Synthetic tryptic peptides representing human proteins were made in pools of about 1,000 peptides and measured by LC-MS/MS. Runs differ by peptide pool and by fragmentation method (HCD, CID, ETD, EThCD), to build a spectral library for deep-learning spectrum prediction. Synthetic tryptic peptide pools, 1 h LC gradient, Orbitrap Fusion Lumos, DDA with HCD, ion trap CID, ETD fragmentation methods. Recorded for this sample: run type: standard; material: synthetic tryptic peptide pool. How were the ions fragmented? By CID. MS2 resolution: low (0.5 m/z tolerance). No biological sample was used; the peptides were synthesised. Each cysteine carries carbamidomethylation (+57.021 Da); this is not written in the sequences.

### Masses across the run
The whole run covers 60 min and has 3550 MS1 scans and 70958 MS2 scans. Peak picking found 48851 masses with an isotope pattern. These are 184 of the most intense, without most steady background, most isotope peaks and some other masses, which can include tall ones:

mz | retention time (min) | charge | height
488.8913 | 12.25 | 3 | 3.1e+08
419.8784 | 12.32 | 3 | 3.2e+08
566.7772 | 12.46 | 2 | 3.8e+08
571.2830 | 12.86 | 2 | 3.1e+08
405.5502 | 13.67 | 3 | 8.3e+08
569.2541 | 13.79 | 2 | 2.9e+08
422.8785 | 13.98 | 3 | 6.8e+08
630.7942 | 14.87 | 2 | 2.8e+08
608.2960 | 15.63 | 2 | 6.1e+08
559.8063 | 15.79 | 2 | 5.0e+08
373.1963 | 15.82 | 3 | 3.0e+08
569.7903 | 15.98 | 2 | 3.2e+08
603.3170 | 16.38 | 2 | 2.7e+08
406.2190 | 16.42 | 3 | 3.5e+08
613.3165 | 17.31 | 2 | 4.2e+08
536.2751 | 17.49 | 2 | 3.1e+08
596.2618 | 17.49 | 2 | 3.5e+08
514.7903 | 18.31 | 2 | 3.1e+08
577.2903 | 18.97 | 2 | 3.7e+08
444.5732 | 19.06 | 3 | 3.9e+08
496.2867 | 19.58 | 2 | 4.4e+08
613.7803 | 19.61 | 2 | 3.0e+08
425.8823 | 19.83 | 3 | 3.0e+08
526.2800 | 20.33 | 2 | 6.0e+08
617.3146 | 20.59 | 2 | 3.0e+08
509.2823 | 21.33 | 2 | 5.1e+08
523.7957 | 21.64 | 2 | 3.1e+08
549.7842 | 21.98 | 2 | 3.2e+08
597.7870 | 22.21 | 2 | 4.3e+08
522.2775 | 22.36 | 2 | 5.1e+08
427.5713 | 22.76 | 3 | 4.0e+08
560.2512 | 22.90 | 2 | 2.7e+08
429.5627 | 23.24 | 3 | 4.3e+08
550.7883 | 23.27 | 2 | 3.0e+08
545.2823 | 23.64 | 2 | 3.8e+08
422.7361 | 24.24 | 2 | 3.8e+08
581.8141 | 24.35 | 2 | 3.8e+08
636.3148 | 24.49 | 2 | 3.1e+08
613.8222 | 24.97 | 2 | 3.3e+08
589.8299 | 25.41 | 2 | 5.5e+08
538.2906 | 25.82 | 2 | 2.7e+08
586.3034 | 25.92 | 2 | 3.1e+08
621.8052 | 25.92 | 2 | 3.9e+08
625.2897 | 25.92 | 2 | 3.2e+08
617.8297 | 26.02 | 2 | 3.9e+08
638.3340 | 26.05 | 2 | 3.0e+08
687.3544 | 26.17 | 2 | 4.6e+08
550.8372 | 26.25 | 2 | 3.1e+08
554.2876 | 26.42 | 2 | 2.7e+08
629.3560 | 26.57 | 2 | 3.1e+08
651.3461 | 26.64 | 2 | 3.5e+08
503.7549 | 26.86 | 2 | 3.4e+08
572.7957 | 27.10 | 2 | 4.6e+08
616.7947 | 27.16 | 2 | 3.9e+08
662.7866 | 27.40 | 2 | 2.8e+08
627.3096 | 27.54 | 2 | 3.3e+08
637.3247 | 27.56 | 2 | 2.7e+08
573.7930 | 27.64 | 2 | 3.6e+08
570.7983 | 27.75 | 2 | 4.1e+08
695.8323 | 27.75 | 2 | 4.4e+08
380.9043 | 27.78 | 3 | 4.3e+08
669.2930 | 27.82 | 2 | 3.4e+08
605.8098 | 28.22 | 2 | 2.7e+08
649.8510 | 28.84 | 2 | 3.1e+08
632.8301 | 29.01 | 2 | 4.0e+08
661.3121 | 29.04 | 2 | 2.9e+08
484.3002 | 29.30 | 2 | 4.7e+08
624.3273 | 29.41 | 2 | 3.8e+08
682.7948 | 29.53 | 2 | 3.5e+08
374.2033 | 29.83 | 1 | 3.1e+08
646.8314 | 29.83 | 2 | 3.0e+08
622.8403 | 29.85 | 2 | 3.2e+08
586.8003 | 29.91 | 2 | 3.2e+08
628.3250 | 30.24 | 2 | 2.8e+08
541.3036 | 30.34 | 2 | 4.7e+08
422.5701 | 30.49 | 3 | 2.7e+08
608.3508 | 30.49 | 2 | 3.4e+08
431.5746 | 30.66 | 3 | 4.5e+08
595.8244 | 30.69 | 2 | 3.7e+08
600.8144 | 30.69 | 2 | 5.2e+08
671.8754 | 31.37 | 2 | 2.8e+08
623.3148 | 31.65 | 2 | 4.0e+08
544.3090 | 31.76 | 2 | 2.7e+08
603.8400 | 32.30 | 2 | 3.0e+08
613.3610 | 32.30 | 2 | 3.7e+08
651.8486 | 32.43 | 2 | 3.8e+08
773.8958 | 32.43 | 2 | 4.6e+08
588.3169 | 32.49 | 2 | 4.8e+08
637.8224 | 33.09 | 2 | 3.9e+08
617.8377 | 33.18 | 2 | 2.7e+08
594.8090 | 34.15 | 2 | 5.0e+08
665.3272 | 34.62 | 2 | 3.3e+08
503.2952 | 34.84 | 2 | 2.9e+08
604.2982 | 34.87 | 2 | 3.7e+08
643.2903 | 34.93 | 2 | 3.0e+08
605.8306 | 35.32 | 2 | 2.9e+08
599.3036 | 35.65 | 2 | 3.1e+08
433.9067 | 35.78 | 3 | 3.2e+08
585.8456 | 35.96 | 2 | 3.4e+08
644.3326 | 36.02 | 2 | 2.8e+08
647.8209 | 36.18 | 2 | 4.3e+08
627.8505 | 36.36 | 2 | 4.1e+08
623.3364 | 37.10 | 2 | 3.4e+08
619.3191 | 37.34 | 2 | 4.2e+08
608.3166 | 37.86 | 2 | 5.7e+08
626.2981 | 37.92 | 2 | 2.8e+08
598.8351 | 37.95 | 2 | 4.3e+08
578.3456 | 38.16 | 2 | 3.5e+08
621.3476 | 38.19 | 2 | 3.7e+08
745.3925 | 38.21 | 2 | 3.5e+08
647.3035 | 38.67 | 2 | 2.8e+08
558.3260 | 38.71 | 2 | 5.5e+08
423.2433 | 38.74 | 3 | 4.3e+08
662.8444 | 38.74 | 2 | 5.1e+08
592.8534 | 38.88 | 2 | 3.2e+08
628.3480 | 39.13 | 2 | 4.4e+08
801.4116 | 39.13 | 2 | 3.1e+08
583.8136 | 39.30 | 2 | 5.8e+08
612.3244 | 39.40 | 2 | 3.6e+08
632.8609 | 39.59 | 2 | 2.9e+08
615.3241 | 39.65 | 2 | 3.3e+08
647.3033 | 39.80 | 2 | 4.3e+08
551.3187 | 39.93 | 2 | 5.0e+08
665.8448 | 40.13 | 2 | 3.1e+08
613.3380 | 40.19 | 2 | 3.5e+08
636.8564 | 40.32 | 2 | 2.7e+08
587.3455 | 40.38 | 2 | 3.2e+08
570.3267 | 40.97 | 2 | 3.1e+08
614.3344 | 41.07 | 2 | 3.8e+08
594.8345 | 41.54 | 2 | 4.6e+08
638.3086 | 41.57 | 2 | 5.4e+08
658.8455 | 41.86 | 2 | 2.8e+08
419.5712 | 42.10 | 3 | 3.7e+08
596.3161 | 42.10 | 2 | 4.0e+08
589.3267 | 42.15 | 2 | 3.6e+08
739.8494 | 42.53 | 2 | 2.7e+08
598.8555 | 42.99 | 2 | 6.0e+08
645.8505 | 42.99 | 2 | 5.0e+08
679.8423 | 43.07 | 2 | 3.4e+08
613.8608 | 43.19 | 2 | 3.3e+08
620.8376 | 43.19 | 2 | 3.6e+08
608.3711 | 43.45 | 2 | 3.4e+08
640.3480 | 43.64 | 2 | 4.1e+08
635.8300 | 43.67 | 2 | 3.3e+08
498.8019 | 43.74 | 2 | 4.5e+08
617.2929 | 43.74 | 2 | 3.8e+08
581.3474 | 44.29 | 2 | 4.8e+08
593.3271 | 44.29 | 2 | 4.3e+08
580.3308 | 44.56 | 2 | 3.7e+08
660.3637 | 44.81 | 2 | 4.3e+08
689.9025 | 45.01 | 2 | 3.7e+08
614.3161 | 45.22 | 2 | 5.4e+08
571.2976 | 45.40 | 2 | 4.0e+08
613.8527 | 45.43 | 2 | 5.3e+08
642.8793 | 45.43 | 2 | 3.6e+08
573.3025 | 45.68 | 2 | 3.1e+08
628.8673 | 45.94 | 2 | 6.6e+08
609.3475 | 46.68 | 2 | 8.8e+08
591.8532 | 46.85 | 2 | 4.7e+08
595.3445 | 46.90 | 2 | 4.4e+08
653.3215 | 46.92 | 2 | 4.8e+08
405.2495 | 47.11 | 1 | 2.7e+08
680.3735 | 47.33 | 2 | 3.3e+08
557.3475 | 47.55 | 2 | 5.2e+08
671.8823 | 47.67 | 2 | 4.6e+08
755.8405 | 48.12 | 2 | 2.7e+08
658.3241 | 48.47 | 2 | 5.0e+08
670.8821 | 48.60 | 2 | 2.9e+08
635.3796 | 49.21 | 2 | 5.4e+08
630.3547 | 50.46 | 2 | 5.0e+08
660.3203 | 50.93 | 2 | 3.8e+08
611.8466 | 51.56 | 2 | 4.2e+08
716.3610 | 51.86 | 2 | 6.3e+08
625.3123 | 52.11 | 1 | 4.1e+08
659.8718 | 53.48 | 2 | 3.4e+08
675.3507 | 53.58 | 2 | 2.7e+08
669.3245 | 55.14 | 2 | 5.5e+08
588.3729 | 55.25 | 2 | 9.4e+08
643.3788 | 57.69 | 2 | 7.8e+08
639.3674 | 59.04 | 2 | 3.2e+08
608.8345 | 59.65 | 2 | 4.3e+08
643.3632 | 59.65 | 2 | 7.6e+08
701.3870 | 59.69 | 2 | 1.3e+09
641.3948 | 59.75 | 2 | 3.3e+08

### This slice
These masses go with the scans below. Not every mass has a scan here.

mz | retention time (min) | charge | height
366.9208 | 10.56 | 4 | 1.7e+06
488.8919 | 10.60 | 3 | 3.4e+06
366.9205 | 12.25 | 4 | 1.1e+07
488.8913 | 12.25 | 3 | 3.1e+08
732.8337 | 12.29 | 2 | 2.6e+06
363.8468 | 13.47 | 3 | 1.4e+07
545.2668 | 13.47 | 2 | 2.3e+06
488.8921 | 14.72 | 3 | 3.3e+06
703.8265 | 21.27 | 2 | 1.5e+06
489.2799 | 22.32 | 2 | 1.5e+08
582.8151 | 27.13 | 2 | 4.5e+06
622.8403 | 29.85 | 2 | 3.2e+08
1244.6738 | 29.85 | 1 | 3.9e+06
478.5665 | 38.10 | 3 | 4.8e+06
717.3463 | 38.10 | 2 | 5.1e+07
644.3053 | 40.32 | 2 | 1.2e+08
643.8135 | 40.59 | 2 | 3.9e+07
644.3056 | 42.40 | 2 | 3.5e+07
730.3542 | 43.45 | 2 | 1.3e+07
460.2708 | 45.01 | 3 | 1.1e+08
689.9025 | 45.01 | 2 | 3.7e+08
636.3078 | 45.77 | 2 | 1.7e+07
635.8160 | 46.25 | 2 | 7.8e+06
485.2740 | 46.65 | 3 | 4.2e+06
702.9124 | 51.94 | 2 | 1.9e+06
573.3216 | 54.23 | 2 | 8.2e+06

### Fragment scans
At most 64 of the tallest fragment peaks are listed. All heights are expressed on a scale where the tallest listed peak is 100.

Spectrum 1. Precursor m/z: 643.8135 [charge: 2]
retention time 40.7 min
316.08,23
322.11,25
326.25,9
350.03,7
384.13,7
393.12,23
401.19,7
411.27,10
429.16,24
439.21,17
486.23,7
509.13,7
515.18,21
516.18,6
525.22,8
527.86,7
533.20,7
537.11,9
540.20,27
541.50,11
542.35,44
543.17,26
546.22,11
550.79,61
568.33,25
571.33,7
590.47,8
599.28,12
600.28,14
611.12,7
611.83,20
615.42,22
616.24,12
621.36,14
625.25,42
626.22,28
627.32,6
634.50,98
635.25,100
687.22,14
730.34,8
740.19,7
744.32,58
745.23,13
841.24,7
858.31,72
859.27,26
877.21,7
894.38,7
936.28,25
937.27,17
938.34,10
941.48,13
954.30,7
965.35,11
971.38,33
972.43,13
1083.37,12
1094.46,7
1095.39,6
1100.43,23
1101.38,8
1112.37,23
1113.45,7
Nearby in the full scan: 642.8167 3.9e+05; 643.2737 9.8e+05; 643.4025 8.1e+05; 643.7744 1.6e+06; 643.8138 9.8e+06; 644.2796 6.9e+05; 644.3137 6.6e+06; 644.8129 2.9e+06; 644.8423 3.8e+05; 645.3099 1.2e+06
Plausible peptides:
* SVELNGFM(ox)AFR 0.99
Fragment matches:
634.50,precursor-H2O²⁺
858.31,y7
550.79,y9²⁺
744.32,y6
971.38,y8
540.20,y4
859.27,y7 M+1
322.11,y2
429.16,b4
316.08,b3
1112.37,b10
1100.43,y9
393.12,y3
515.18,a5
687.22,y5
600.28,b6 or y10²⁺
972.43,y8 M+1
745.23,y6 M+1
1083.37,y9-NH3
965.35,b9
525.22,b5-H2O
730.34,b7-NH3
1101.38,y9 M+1
841.24,y7-NH3
1094.46,b10-H2O
954.30,y8-NH3
877.21,b8-NH3
401.19,a4
1113.45,b10 M+1
894.38,b8
486.23,y8²⁺

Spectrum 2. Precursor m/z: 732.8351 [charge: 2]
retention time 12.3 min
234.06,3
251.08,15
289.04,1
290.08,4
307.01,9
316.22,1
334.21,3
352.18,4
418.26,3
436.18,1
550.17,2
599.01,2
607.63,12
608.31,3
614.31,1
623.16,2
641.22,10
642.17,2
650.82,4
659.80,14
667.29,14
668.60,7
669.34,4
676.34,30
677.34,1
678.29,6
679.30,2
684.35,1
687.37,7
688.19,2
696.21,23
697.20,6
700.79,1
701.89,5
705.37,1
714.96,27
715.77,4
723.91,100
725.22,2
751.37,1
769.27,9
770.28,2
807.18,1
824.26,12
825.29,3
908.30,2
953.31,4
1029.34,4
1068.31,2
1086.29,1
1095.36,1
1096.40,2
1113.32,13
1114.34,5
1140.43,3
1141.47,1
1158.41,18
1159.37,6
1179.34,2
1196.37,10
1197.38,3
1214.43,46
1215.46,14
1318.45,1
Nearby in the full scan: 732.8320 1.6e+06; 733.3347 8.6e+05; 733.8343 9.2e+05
Plausible peptides:
* IHTCEKPYECK 0.99
Fragment matches:
723.91,precursor-H2O²⁺
1214.43,y9
676.34,y10²⁺
696.21,y5
1158.41,b9
251.08,b2
1215.46,y9 M+1
667.29,y10-H2O²⁺
659.80,b10²⁺
1113.32,y8
607.63,y9²⁺
824.26,y6
1196.37,y9-H2O
641.22,b5
307.01,y2
769.27,b6
678.29,y5-H2O
697.20,y5 M+1
1159.37,b9 M+1
1114.34,y8 M+1
290.08,y2-NH3
953.31,y7
1029.34,b8
352.18,b3
234.06,b2-NH3
334.21,b3-H2O
1140.43,b9-H2O
825.29,y6 M+1
623.16,b5-H2O
679.30,y5-H2O M+1
770.28,b6 M+1
642.17,b5 M+1
1318.45,b10

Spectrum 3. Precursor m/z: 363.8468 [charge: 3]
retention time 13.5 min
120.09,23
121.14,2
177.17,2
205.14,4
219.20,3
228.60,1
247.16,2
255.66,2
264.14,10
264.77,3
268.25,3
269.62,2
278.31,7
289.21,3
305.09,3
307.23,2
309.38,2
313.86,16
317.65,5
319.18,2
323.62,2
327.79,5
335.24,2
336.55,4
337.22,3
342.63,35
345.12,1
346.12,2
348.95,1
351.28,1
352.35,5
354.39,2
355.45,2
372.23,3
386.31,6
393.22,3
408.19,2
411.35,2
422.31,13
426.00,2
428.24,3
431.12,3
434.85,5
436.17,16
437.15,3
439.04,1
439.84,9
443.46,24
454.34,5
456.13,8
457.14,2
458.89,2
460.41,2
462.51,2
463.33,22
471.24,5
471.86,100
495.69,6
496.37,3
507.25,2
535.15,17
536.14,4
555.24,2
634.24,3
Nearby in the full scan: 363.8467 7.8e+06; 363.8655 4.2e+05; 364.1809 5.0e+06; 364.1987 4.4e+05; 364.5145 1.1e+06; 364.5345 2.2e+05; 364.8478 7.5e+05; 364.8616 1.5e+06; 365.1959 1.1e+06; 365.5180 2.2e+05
Plausible peptides:
* FGNHVVM(ox)NR 0.99
Fragment matches:
471.86,y8²⁺
443.46,y7²⁺
120.09,imm F
535.15,y4
436.17,y3
456.13,b4
386.31,y6²⁺
317.65,y5²⁺
536.14,y4 M+1
205.14,b2
289.21,y2
634.24,y5
268.25,y4²⁺
437.15,y3 M+1
555.24,b5
457.14,b4 M+1
319.18,b3

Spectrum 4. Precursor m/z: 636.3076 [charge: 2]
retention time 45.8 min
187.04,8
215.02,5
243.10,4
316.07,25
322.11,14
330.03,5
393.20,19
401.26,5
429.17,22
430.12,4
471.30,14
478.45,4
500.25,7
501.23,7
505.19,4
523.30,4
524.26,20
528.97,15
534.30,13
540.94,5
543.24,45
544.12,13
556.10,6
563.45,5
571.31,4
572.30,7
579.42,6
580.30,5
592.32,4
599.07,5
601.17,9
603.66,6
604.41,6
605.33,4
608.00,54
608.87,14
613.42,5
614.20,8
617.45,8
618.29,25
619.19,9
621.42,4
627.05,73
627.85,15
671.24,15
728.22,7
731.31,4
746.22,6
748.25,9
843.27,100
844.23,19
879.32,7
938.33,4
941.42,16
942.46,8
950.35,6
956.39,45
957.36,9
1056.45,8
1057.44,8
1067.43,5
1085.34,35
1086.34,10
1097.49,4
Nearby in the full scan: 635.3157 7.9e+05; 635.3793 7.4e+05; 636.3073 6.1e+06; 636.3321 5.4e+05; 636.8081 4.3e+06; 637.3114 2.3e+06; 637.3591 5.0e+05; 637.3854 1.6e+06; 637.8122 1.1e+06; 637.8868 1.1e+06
Relative to scan 1, this peptide measures about 15.01 Da lighter. Recurring here: scan 1's b3, b4, y2 and y3. Shifted by that mass: scan 1's b8 to 879.32, b9 to 950.35, b10 to 1097.49, y7 to 843.27, y8 to 956.39.
Plausible peptides:
* SVELN(deam)GFMAFR 0.99
Fragment matches:
843.27,y7
627.05,precursor-H2O²⁺
543.24,y9²⁺
956.39,y8
1085.34,y9
316.07,b3
429.17,b4
524.26,y4
393.20,y3
844.23,y7 M+1
671.24,y5
322.11,y2
534.30,y9-H2O²⁺
1086.34,y9 M+1
957.36,y8 M+1
601.17,b6
748.25,b7
187.04,b2
728.22,y6
879.32,b8
950.35,b9
401.26,a4
1067.43,y9-H2O
731.31,b7-NH3
430.12,b4 M+1
1097.49,b10

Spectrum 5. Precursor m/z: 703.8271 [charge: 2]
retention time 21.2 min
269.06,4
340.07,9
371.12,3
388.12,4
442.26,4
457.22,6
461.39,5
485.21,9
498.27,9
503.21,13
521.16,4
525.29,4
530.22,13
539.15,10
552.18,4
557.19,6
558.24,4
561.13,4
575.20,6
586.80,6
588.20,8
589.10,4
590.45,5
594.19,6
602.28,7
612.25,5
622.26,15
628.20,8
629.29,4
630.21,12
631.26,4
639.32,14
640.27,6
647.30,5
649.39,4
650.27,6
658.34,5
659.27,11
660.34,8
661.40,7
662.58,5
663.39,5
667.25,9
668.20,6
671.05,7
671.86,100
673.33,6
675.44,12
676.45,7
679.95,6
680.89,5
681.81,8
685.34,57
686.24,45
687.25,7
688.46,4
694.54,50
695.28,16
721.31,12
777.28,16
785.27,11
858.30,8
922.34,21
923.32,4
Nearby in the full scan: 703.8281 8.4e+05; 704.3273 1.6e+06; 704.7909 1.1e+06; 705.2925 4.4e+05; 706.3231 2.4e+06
Plausible peptides:
* YALHHVFCGM(ox)R 0.99
Fragment matches:
694.54,precursor-H2O²⁺
686.24,y5
922.34,y7
622.26,b5
530.22,y8²⁺
721.31,b6
785.27,y6
539.15,y4
485.21,b4
687.25,y5 M+1
457.22,a4
521.16,y4-H2O
923.32,y7 M+1

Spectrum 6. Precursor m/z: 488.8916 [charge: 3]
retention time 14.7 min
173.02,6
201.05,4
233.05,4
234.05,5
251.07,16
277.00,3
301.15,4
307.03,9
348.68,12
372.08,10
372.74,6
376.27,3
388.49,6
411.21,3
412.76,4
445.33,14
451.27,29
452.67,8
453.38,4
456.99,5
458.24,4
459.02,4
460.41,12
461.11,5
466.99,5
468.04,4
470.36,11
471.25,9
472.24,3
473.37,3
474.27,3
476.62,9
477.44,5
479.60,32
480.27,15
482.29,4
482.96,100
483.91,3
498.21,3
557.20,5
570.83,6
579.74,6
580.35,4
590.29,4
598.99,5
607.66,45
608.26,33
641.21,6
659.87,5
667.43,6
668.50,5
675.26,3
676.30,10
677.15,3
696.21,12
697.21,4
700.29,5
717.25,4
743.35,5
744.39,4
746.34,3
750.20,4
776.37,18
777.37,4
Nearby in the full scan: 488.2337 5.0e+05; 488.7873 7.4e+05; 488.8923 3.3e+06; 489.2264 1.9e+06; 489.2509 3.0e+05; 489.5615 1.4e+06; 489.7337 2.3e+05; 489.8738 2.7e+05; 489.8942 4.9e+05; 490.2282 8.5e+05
Same neutral mass as scan 2, at another charge, but 2 min later. Shared peaks include that scan's b2, b5, y2, y5, y9²⁺ and y10²⁺.
Plausible peptides:
* IHTCEKPYECK 0.99
Fragment matches:
482.96,precursor-H2O³⁺
607.66,y9²⁺
451.27,y10³⁺
251.07,b2
696.21,y5
348.68,y5²⁺
372.08,y8³⁺
676.30,y10²⁺
307.03,y2
641.21,b5
697.21,y5 M+1

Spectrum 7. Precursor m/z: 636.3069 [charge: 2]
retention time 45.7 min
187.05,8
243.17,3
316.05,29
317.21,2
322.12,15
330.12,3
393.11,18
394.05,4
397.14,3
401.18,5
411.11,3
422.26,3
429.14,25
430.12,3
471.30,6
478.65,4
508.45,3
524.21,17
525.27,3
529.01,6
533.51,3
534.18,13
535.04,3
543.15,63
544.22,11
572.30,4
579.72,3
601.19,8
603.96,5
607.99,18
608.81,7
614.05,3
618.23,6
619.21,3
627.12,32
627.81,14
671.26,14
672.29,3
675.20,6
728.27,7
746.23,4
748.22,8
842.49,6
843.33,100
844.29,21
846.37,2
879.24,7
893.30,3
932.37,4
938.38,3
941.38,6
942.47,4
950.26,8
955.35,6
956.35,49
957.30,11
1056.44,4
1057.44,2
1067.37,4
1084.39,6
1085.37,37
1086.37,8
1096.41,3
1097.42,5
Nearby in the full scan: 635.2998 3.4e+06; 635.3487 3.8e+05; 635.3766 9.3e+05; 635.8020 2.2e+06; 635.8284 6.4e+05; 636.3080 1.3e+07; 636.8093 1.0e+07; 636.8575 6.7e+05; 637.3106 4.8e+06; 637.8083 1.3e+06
The same precursor as scan 4 and at about the same time. Shared peaks include that scan's y3, y4, y5, y6, y7, y8, y9 and y9²⁺.
Plausible peptides:
* SVELN(deam)GFMAFR 0.99
Fragment matches:
843.33,y7
543.15,y9²⁺
956.35,y8
1085.37,y9
627.12,precursor-H2O²⁺
316.05,b3
429.14,b4
844.29,y7 M+1
393.11,y3
524.21,y4
322.12,y2
671.26,y5
534.18,y9-H2O²⁺
957.30,y8 M+1
187.05,b2
601.19,b6
748.22,b7
950.26,b9
1086.37,y9 M+1
728.27,y6
879.24,b8
401.18,a4
1097.42,b10
932.37,b9-H2O
478.65,y8²⁺
394.05,y3 M+1
1067.37,y9-H2O
525.27,y4 M+1
430.12,b4 M+1
938.38,y8-H2O
411.11,b4-H2O
672.29,y5 M+1

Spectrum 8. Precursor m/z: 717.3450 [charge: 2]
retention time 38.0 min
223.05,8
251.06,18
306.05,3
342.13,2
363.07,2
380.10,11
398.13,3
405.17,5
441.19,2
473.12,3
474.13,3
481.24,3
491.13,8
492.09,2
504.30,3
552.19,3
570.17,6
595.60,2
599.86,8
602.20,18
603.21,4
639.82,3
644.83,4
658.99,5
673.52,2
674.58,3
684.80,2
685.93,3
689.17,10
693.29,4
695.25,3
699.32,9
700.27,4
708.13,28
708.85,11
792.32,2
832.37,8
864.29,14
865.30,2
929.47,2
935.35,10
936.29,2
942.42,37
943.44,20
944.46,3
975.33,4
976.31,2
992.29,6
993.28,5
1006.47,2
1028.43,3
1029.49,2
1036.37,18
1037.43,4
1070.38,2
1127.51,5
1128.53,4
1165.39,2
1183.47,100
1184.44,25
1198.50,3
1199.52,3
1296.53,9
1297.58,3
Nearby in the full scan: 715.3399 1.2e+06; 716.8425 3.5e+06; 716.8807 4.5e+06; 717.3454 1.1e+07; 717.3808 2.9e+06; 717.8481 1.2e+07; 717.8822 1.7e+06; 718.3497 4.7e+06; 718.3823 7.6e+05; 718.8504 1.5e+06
Plausible peptides:
* HIFTAFDTYYR 0.99
Fragment matches:
1183.47,y9
708.13,precursor-H2O²⁺
1184.44,y9 M+1
1036.37,y8
251.06,b2
602.20,y4
864.29,y6
380.10,b3-H2O
935.35,y7
1296.53,y10
699.32,b6-H2O
223.05,a2
832.37,b7
570.17,b5
1037.43,y8 M+1
603.21,y4 M+1
552.19,b5-H2O
481.24,b4-H2O
398.13,b3
1297.58,y10 M+1
1165.39,y9-H2O
936.29,y7 M+1
865.30,y6 M+1

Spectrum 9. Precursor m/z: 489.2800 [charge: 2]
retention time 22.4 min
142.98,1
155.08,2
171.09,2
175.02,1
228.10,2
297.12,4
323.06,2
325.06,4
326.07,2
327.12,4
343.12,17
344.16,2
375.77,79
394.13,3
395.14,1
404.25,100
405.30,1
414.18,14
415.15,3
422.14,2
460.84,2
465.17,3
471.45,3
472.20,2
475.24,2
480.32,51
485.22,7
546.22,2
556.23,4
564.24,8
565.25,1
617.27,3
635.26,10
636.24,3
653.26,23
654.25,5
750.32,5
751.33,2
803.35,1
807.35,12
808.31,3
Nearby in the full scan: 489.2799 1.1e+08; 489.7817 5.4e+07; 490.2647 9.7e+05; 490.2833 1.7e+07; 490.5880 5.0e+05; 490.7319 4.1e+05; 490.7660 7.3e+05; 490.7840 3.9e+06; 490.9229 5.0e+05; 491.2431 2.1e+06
Plausible peptides:
* GLGPPAAAPAR 0.99
Fragment matches:
404.25,y9²⁺
375.77,y8²⁺
480.32,precursor-H2O²⁺
653.26,y7
343.12,y3
414.18,y4
807.35,y9
635.26,b8
564.24,b7
485.22,y5
654.25,y7 M+1
750.32,y8
297.12,a4
327.12,y7²⁺
556.23,y6
325.06,b4
394.13,a5
465.17,a6
808.31,y9 M+1
415.15,y4 M+1
617.27,b8-H2O
475.24,b6-H2O
171.09,b2
751.33,y8 M+1
546.22,b7-H2O
422.14,b5
565.25,b7 M+1
803.35,b10
175.02,y1

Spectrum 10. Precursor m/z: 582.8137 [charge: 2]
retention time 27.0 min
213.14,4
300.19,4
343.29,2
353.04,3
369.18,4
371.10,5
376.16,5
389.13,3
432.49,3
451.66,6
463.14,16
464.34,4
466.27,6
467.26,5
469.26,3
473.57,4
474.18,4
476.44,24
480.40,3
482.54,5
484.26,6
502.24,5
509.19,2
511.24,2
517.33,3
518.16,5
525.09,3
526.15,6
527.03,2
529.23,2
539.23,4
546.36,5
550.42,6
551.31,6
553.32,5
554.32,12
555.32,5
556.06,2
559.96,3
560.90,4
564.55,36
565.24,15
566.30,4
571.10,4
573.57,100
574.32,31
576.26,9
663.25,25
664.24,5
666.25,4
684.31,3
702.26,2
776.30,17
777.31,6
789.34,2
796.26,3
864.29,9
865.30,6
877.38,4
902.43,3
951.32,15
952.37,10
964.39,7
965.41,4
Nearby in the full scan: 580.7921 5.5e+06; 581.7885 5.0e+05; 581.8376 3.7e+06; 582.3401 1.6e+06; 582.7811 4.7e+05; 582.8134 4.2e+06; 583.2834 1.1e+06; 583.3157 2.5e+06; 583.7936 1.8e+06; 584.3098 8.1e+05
Plausible peptides:
* LSSTLSLSSNR 0.99
Fragment matches:
573.57,precursor-H2O²⁺
663.25,y6
776.30,y7
463.14,y4
576.26,y5
964.39,y9
484.26,b5-H2O
777.31,y7 M+1
376.16,y3
371.10,b4-H2O
664.24,y6 M+1
502.24,b5
877.38,y8
965.41,y9 M+1
389.13,b4
684.31,b7-H2O
702.26,b7
789.34,b8

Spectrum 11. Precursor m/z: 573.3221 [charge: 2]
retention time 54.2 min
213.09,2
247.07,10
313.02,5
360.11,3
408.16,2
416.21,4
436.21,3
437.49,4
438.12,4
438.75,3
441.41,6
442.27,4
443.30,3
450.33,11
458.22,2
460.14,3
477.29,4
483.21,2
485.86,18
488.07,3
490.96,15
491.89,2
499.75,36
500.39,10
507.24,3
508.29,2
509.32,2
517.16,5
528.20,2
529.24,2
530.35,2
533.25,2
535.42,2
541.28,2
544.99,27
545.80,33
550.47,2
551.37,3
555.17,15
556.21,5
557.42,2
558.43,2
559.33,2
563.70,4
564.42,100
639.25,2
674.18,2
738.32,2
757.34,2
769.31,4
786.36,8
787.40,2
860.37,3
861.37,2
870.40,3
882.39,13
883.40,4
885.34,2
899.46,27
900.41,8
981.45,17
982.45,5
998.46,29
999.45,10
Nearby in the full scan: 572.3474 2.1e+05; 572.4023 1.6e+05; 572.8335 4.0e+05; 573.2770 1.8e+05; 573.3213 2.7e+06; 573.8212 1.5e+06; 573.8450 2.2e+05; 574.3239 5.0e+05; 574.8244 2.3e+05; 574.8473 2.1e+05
Plausible peptides:
* QFLHLFLVE 0.99
Fragment matches:
564.42,precursor-H2O²⁺
499.75,b8²⁺
998.46,b8
899.46,b7
981.45,b8-NH3
490.96,b8-H2O²⁺
882.39,b7-NH3
450.33,b7²⁺
247.07,y2
999.45,b8 M+1
786.36,b6
900.41,b7 M+1
982.45,b8-NH3 M+1
769.31,b6-NH3
883.40,b7-NH3 M+1
360.11,y3
507.24,y4
870.40,y7
639.25,b5
787.40,b6 M+1

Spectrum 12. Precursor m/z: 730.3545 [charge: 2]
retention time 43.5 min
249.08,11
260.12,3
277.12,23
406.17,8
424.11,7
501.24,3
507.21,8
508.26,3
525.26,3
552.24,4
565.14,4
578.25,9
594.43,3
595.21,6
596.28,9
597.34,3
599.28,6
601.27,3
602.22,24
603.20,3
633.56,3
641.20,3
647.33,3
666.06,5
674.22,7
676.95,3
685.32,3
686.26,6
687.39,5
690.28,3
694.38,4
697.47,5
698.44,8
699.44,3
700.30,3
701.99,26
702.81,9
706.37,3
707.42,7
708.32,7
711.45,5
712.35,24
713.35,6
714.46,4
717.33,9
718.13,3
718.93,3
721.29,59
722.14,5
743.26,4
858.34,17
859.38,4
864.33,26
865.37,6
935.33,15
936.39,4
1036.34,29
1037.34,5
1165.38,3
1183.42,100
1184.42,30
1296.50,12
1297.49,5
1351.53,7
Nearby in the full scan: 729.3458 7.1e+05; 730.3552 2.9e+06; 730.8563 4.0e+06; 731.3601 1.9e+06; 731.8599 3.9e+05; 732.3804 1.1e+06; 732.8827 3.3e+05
Compared with scan 8, the neutral mass is about 26.02 Da heavier. Recurring here: scan 8's y4, y6, y7, y8, y9 and y10. Shifted by that mass: that scan's b2 to 277.12, b3 to 424.11, b5 to 596.28, b7 to 858.34.
Plausible peptides:
* (+26)-HIFTAFDTYYR 0.80
* something else 0.20
Fragment matches:
1183.42,y9
721.29,precursor-H2O²⁺
1184.42,y9 M+1
1036.34,y8
864.33,y6
602.22,y4
277.12,b2
858.34,b7
935.33,y7
1296.50,y10
249.08,a2
717.33,y5
578.25,b5-H2O
596.28,b5
406.17,b3-H2O
507.21,b4-H2O
424.11,b3
865.37,y6 M+1
1037.34,y8 M+1
1297.49,y10 M+1
743.26,b6
936.39,y7 M+1
859.38,b7 M+1
501.24,y3
1165.38,y9-H2O
718.13,y5 M+1
603.20,y4 M+1
597.34,b5 M+1
260.12,b2-NH3
525.26,b4
508.26,b4-H2O M+1

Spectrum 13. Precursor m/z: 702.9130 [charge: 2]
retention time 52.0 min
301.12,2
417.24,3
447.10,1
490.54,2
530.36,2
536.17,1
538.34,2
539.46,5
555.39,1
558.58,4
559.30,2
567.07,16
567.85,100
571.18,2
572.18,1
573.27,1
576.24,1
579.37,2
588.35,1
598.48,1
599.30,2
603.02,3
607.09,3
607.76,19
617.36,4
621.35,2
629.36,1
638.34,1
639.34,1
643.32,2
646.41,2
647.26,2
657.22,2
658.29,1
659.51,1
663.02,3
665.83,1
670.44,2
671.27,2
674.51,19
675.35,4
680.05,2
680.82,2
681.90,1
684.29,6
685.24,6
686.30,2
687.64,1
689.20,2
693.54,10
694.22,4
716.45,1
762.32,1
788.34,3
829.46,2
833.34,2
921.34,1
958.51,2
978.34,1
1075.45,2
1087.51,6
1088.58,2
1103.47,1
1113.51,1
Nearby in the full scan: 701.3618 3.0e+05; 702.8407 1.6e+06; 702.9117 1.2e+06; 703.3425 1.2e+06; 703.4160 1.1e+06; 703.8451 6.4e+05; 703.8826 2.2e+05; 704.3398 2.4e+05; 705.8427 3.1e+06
Plausible peptides:
* (+26)-YKEELVPFLLK 0.35
* something else 0.65
Fragment matches:
693.54,precursor-H2O²⁺
1087.51,y9
617.36,y5
788.34,b6
559.30,b4-NH3
301.12,b2-NH3
1088.58,y9 M+1

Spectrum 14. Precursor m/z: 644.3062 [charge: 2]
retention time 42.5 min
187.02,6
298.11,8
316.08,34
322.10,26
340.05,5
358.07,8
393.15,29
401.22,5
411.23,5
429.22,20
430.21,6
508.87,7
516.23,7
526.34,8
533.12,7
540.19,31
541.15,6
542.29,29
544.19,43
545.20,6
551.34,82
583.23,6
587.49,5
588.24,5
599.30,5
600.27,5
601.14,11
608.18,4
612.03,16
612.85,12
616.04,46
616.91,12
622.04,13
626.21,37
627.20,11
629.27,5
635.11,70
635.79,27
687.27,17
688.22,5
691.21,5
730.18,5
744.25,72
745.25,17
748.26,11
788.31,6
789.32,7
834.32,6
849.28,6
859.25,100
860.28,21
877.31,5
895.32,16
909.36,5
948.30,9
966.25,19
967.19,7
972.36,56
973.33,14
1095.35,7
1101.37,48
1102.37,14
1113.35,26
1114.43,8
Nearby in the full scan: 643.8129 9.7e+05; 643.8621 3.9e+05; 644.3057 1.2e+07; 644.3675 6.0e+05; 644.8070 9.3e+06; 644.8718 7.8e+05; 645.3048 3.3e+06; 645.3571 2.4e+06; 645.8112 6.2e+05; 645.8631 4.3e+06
Compared with scan 1, this peptide measures about 0.99 Da heavier. Shared peaks include that scan's b3, b4, y2, y3, y4, y5 and y6.
Plausible peptides:
* SVELN(deam)GFM(ox)AFR 0.99
Fragment matches:
859.25,y7
551.34,y9²⁺
744.25,y6
635.11,precursor-H2O²⁺
972.36,y8
1101.37,y9
544.19,b5
316.08,b3
540.19,y4
393.15,y3
542.29,y9-H2O²⁺
322.10,y2
1113.35,b10
860.28,y7 M+1
429.22,b4
966.25,b9
745.25,y6 M+1
687.27,y5
895.32,b8
1102.37,y9 M+1
973.33,y8 M+1
601.14,b6
748.26,b7
948.30,b9-H2O
1114.43,b10 M+1
298.11,b3-H2O
1095.35,b10-H2O
516.23,a5
967.19,b9 M+1
583.23,b6-H2O
541.15,y4 M+1
187.02,b2
545.20,b5 M+1
401.22,a4
688.22,y5 M+1
730.18,b7-H2O
411.23,b4-H2O
877.31,b8-H2O

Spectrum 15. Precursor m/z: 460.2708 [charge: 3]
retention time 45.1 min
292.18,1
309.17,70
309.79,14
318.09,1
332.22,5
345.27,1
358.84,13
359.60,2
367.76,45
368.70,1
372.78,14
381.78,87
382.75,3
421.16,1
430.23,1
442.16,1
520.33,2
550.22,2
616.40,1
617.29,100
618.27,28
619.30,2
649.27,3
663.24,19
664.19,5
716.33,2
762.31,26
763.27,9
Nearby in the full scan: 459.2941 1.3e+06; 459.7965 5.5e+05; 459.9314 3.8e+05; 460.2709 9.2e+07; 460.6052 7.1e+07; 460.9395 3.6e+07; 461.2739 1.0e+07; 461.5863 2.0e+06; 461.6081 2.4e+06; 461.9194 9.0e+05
Plausible peptides:
* YKEELVPFLLK 0.99
Fragment matches:
617.29,y5
381.78,b6²⁺
309.17,y5²⁺
618.27,y5 M+1
762.31,b6
663.24,b5
372.78,b6-H2O²⁺
358.84,y6²⁺
763.27,b6 M+1
664.19,b5 M+1
332.22,b5²⁺
716.33,y6
520.33,y4

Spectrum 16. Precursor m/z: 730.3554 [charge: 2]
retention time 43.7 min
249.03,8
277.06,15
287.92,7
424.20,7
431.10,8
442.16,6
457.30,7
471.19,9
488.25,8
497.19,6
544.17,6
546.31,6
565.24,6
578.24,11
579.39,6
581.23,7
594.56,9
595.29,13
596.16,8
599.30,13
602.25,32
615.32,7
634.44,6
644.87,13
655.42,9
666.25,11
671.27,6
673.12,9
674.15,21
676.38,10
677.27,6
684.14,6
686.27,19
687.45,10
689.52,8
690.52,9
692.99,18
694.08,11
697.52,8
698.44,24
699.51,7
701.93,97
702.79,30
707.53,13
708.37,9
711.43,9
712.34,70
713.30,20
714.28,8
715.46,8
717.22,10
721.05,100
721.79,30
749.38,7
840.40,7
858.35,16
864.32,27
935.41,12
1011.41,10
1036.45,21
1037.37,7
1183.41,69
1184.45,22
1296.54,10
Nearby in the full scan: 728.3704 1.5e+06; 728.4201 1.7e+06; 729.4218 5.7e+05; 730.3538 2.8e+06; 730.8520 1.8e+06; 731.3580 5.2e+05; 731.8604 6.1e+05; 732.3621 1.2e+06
Against scan 8, the neutral mass is about 26.02 Da heavier. Shared peaks include that scan's y4, y6, y7, y8, y9 and y10. Shifted by that mass: scan 8's b2 to 277.06, b3 to 424.20, b7 to 858.35.
Plausible peptides:
* (+26)-HIFTAFDTYYR 0.80
* something else 0.20
Fragment matches:
721.05,precursor-H2O²⁺
1183.41,y9
602.25,y4
864.32,y6
1184.45,y9 M+1
1036.45,y8
858.35,b7
277.06,b2
935.41,y7
578.24,b5-H2O
1296.54,y10
717.22,y5
249.03,a2
840.40,b7-H2O
424.20,b3
1037.37,y8 M+1
497.19,a4

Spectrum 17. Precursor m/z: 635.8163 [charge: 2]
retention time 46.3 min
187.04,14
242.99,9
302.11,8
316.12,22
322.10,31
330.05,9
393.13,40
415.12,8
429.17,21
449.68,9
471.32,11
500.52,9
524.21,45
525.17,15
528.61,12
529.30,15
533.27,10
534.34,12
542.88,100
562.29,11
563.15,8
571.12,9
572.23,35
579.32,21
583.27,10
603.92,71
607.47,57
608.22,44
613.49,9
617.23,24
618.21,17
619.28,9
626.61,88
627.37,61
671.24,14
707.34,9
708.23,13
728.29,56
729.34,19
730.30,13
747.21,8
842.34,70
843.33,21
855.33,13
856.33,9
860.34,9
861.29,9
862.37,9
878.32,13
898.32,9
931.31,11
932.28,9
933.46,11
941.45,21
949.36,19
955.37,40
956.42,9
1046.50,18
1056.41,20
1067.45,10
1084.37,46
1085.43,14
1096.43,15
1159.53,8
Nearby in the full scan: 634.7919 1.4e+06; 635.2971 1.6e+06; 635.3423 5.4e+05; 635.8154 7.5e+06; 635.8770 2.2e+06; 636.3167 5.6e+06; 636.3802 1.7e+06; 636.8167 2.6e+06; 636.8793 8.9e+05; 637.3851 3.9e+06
Against scan 7, the neutral mass is about 0.98 Da lighter. The peaks in common include that scan's b3, b4, y2, y3, y4, y5, y6 and y9²⁺.
Plausible peptides:
* SVELNGFMAFR 0.99
Fragment matches:
542.88,y9²⁺
626.61,precursor-H2O²⁺
842.34,y7
728.29,y6
1084.37,y9
524.21,y4
955.37,y8
393.13,y3
322.10,y2
316.12,b3
843.33,y7 M+1
429.17,b4
949.36,b9
729.34,y6 M+1
1096.43,b10
1085.43,y9 M+1
187.04,b2
671.24,y5
878.32,b8
931.31,b9-H2O
1067.45,y9-NH3
583.27,b6-NH3 or y10-H2O²⁺
860.34,b8-H2O
956.42,y8 M+1
747.21,b7

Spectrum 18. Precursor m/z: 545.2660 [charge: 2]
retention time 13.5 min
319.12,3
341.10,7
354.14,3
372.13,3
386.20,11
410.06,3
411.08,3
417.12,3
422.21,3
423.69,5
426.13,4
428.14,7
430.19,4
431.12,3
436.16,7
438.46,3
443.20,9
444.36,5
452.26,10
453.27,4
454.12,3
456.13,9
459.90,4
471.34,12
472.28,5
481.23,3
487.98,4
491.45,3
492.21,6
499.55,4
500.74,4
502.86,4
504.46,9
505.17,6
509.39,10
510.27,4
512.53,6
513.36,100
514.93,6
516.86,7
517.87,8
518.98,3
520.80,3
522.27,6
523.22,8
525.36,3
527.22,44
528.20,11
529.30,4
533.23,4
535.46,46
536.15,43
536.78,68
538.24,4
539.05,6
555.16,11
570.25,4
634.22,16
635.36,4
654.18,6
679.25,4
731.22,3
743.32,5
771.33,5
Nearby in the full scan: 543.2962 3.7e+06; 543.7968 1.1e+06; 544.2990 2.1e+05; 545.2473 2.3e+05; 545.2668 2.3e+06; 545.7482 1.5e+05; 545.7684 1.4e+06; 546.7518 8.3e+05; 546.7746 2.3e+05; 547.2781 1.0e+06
The same neutral mass as scan 3, at another charge and at about the same time. Recurring here: that scan's b3, b4, b5, y3, y5, y6²⁺ and y7²⁺.
Plausible peptides:
* FGNHVVM(ox)NR 0.99
Fragment matches:
536.15,precursor-H2O²⁺
634.22,y5
555.16,b5
386.20,y6²⁺
443.20,y7²⁺
456.13,b4
436.16,y3
654.18,b6
771.33,y6
635.36,y5 M+1
319.12,b3

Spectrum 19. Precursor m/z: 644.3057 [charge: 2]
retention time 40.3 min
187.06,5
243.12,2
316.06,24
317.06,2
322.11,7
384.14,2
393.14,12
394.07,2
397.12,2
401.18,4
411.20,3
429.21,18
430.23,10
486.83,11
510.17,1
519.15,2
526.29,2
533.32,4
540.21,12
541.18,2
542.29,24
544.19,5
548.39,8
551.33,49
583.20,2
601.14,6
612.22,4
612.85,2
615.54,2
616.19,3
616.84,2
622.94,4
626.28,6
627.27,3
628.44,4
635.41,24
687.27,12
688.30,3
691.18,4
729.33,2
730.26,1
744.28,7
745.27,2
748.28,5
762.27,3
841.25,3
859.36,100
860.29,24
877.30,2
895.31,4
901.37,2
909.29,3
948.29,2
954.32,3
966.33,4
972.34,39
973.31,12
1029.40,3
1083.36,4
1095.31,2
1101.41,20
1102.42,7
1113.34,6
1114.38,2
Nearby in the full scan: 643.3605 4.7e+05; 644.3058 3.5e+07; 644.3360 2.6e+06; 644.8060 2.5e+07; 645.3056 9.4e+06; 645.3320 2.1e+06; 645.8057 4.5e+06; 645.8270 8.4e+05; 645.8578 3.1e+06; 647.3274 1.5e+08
The same precursor as scan 14, but 2 min earlier. Shared peaks include that scan's y3, y4, y5, y6, y7, y8, y9 and y9²⁺.
Plausible peptides:
* SVELN(deam)GFM(ox)AFR 0.99
Fragment matches:
859.36,y7
551.33,y9²⁺
972.34,y8
542.29,y9-H2O²⁺
860.29,y7 M+1
635.41,precursor-H2O²⁺
316.06,b3
1101.41,y9
429.21,b4
687.27,y5
393.14,y3
973.31,y8 M+1
540.21,y4
486.83,y8²⁺
322.11,y2
744.28,y6
1102.42,y9 M+1
601.14,b6
1113.34,b10
544.19,b5
187.06,b2
748.28,b7
401.18,a4
1083.36,y9-H2O
895.31,b8
966.33,b9
411.20,b4-H2O
841.25,y7-H2O
688.30,y5 M+1
1114.38,b10 M+1
541.18,y4 M+1
745.27,y6 M+1
394.07,y3 M+1
877.30,b8-H2O
583.20,b6-H2O

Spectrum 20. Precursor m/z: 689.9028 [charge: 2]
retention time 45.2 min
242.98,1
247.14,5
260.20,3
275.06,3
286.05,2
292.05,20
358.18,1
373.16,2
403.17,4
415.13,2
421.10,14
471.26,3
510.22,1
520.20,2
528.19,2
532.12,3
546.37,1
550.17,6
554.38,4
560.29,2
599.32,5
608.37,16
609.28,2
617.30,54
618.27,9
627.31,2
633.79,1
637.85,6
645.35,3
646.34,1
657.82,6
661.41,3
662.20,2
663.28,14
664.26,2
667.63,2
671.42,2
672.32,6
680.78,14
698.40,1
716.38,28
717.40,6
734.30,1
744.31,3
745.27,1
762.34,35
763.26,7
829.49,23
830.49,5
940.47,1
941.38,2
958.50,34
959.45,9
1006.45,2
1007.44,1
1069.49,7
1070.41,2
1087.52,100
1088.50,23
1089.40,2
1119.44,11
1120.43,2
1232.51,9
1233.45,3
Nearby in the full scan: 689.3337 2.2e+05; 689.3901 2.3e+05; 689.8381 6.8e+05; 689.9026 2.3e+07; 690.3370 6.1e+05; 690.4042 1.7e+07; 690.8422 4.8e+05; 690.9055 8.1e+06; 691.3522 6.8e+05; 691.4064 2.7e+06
Same neutral mass as scan 15, in a different charge state and at about the same time. Shared peaks include scan 15's b5, b6, y5 and y6.
Plausible peptides:
* YKEELVPFLLK 0.99
Fragment matches:
1087.52,y9
617.30,y5
762.34,b6
958.50,y8
716.38,y6
829.49,y7
1088.50,y9 M+1
292.05,b2
608.37,y10²⁺
680.78,precursor-H2O²⁺
663.28,b5
421.10,b3
1119.44,b9
1232.51,b10
618.27,y5 M+1
959.45,y8 M+1
1069.49,y9-H2O
763.26,b6 M+1
550.17,b4
717.40,y6 M+1
830.49,y7 M+1
403.17,b3-H2O
1233.45,b10 M+1
260.20,y2
532.12,b4-H2O
744.31,b6-H2O
275.06,b2-NH3
645.35,b5-H2O
415.13,y7²⁺
1120.43,b9 M+1
664.26,b5 M+1
1070.41,y9-H2O M+1
1006.45,b8
373.16,y3
646.34,b5-H2O M+1
1007.44,b8 M+1

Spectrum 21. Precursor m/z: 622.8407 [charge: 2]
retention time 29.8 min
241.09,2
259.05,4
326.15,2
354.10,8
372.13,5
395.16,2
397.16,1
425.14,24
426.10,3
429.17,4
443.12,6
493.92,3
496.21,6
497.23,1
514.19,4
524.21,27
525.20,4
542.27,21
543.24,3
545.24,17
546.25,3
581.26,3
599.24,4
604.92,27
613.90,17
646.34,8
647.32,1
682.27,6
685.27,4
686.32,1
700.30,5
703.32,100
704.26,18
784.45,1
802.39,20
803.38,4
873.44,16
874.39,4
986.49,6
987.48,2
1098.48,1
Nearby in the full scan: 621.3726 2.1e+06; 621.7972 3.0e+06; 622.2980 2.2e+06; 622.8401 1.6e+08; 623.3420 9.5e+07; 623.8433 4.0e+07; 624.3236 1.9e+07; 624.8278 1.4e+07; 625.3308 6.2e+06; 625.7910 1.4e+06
Plausible peptides:
* EEIAVGTPSTLK 0.99
Fragment matches:
703.32,y7
524.21,b5-H2O
425.14,b4-H2O
542.27,b5
802.39,y8
704.26,y7 M+1
545.24,y5
613.90,precursor-H2O²⁺
873.44,y9
646.34,y6
354.10,b3-H2O
986.49,y10
443.12,b4
682.27,b7-H2O
700.30,b7
372.13,b3
514.19,a5
685.27,y7-H2O
259.05,b2
803.38,y8 M+1
599.24,b6
874.39,y9 M+1
543.24,b5 M+1
581.26,b6-H2O
493.92,y10²⁺
546.25,y5 M+1
241.09,b2-H2O
987.48,y10 M+1
647.32,y6 M+1
784.45,y8-H2O

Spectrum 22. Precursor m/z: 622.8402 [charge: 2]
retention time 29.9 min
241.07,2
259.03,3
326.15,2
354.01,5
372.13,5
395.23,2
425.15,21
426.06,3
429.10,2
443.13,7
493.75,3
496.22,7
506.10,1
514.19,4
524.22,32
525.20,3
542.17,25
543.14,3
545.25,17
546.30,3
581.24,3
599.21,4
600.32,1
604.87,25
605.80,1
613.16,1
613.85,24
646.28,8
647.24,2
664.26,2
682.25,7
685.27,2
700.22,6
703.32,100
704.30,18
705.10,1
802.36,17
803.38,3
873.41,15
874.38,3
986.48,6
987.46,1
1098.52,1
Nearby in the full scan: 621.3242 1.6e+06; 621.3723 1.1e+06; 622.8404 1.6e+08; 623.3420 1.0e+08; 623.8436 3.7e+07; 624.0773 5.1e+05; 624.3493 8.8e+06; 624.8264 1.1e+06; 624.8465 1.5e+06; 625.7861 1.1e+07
The same precursor as scan 21 and at about the same time. The peaks in common include that scan's b7, y5, y6, y7, y8, y9, y10 and y10²⁺.
Plausible peptides:
* EEIAVGTPSTLK 0.99
Fragment matches:
703.32,y7
524.22,b5-H2O
542.17,b5
613.85,precursor-H2O²⁺
425.15,b4-H2O
704.30,y7 M+1
802.36,y8
545.25,y5
873.41,y9
646.28,y6
443.13,b4
682.25,b7-H2O
986.48,y10
700.22,b7
354.01,b3-H2O
372.13,b3
599.21,b6
514.19,a5
803.38,y8 M+1
259.03,b2
581.24,b6-H2O
546.30,y5 M+1
543.14,b5 M+1
493.75,y10²⁺
874.38,y9 M+1
685.27,y7-H2O
647.24,y6 M+1
987.46,y10 M+1
600.32,b6 M+1

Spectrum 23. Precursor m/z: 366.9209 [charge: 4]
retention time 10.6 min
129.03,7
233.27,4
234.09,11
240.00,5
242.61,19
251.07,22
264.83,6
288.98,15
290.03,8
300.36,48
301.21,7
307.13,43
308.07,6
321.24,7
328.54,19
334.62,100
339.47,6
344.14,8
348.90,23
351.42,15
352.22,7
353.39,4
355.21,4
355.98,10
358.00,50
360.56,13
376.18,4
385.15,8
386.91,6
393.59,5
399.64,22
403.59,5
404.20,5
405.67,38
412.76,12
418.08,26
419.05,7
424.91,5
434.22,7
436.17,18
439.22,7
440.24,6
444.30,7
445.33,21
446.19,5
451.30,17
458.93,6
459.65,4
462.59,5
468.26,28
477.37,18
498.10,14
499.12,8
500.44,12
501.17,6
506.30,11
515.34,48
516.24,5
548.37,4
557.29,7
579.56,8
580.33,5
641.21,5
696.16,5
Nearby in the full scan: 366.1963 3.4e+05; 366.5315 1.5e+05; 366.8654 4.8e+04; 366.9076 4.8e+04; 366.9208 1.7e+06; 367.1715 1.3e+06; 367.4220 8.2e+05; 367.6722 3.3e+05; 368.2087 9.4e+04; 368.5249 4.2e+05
Same neutral mass as scan 2, in a different charge state, but 2 min earlier. The peaks in common include scan 2's b2, b5, y2 and y5.
Plausible peptides:
* IHTCEKPYECK 0.99
Fragment matches:
515.34,b8²⁺
300.36,y4²⁺
307.13,y2
405.67,y9³⁺
468.26,y7-H2O²⁺
418.08,y3-H2O
348.90,y5²⁺
251.07,b2
477.37,y7²⁺
436.17,y3
451.30,y10³⁺
412.76,y6²⁺
506.30,b8-H2O²⁺
344.14,b8³⁺
419.05,y3-H2O M+1
321.24,b5²⁺
557.29,y8²⁺
696.16,y5
641.21,b5

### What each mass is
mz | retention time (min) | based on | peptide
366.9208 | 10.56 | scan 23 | IHTCEKPYECK
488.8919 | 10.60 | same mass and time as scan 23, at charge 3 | IHTCEKPYECK
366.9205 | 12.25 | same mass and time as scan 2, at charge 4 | IHTCEKPYECK
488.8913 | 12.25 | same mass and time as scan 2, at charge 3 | IHTCEKPYECK
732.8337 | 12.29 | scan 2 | IHTCEKPYECK
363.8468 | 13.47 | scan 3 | FGNHVVM(ox)NR
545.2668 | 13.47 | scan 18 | FGNHVVM(ox)NR
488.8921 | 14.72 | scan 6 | IHTCEKPYECK
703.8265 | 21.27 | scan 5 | YALHHVFCGM(ox)R
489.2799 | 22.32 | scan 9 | GLGPPAAAPAR
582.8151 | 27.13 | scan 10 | LSSTLSLSSNR
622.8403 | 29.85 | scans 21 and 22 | EEIAVGTPSTLK
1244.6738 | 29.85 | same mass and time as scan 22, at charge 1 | EEIAVGTPSTLK
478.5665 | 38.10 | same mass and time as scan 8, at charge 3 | HIFTAFDTYYR
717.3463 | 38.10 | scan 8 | HIFTAFDTYYR
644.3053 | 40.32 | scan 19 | SVELN(deam)GFM(ox)AFR
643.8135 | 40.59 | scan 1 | SVELNGFM(ox)AFR
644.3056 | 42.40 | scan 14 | SVELN(deam)GFM(ox)AFR
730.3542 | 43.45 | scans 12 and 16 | (+26)-HIFTAFDTYYR (uncertain)
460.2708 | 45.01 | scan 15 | YKEELVPFLLK
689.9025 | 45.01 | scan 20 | YKEELVPFLLK
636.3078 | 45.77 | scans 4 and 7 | SVELN(deam)GFMAFR
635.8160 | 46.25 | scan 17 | SVELNGFMAFR
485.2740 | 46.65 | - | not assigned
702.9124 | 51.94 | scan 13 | (+26)-YKEELVPFLLK (only a guess)
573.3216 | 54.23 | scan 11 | QFLHLFLVE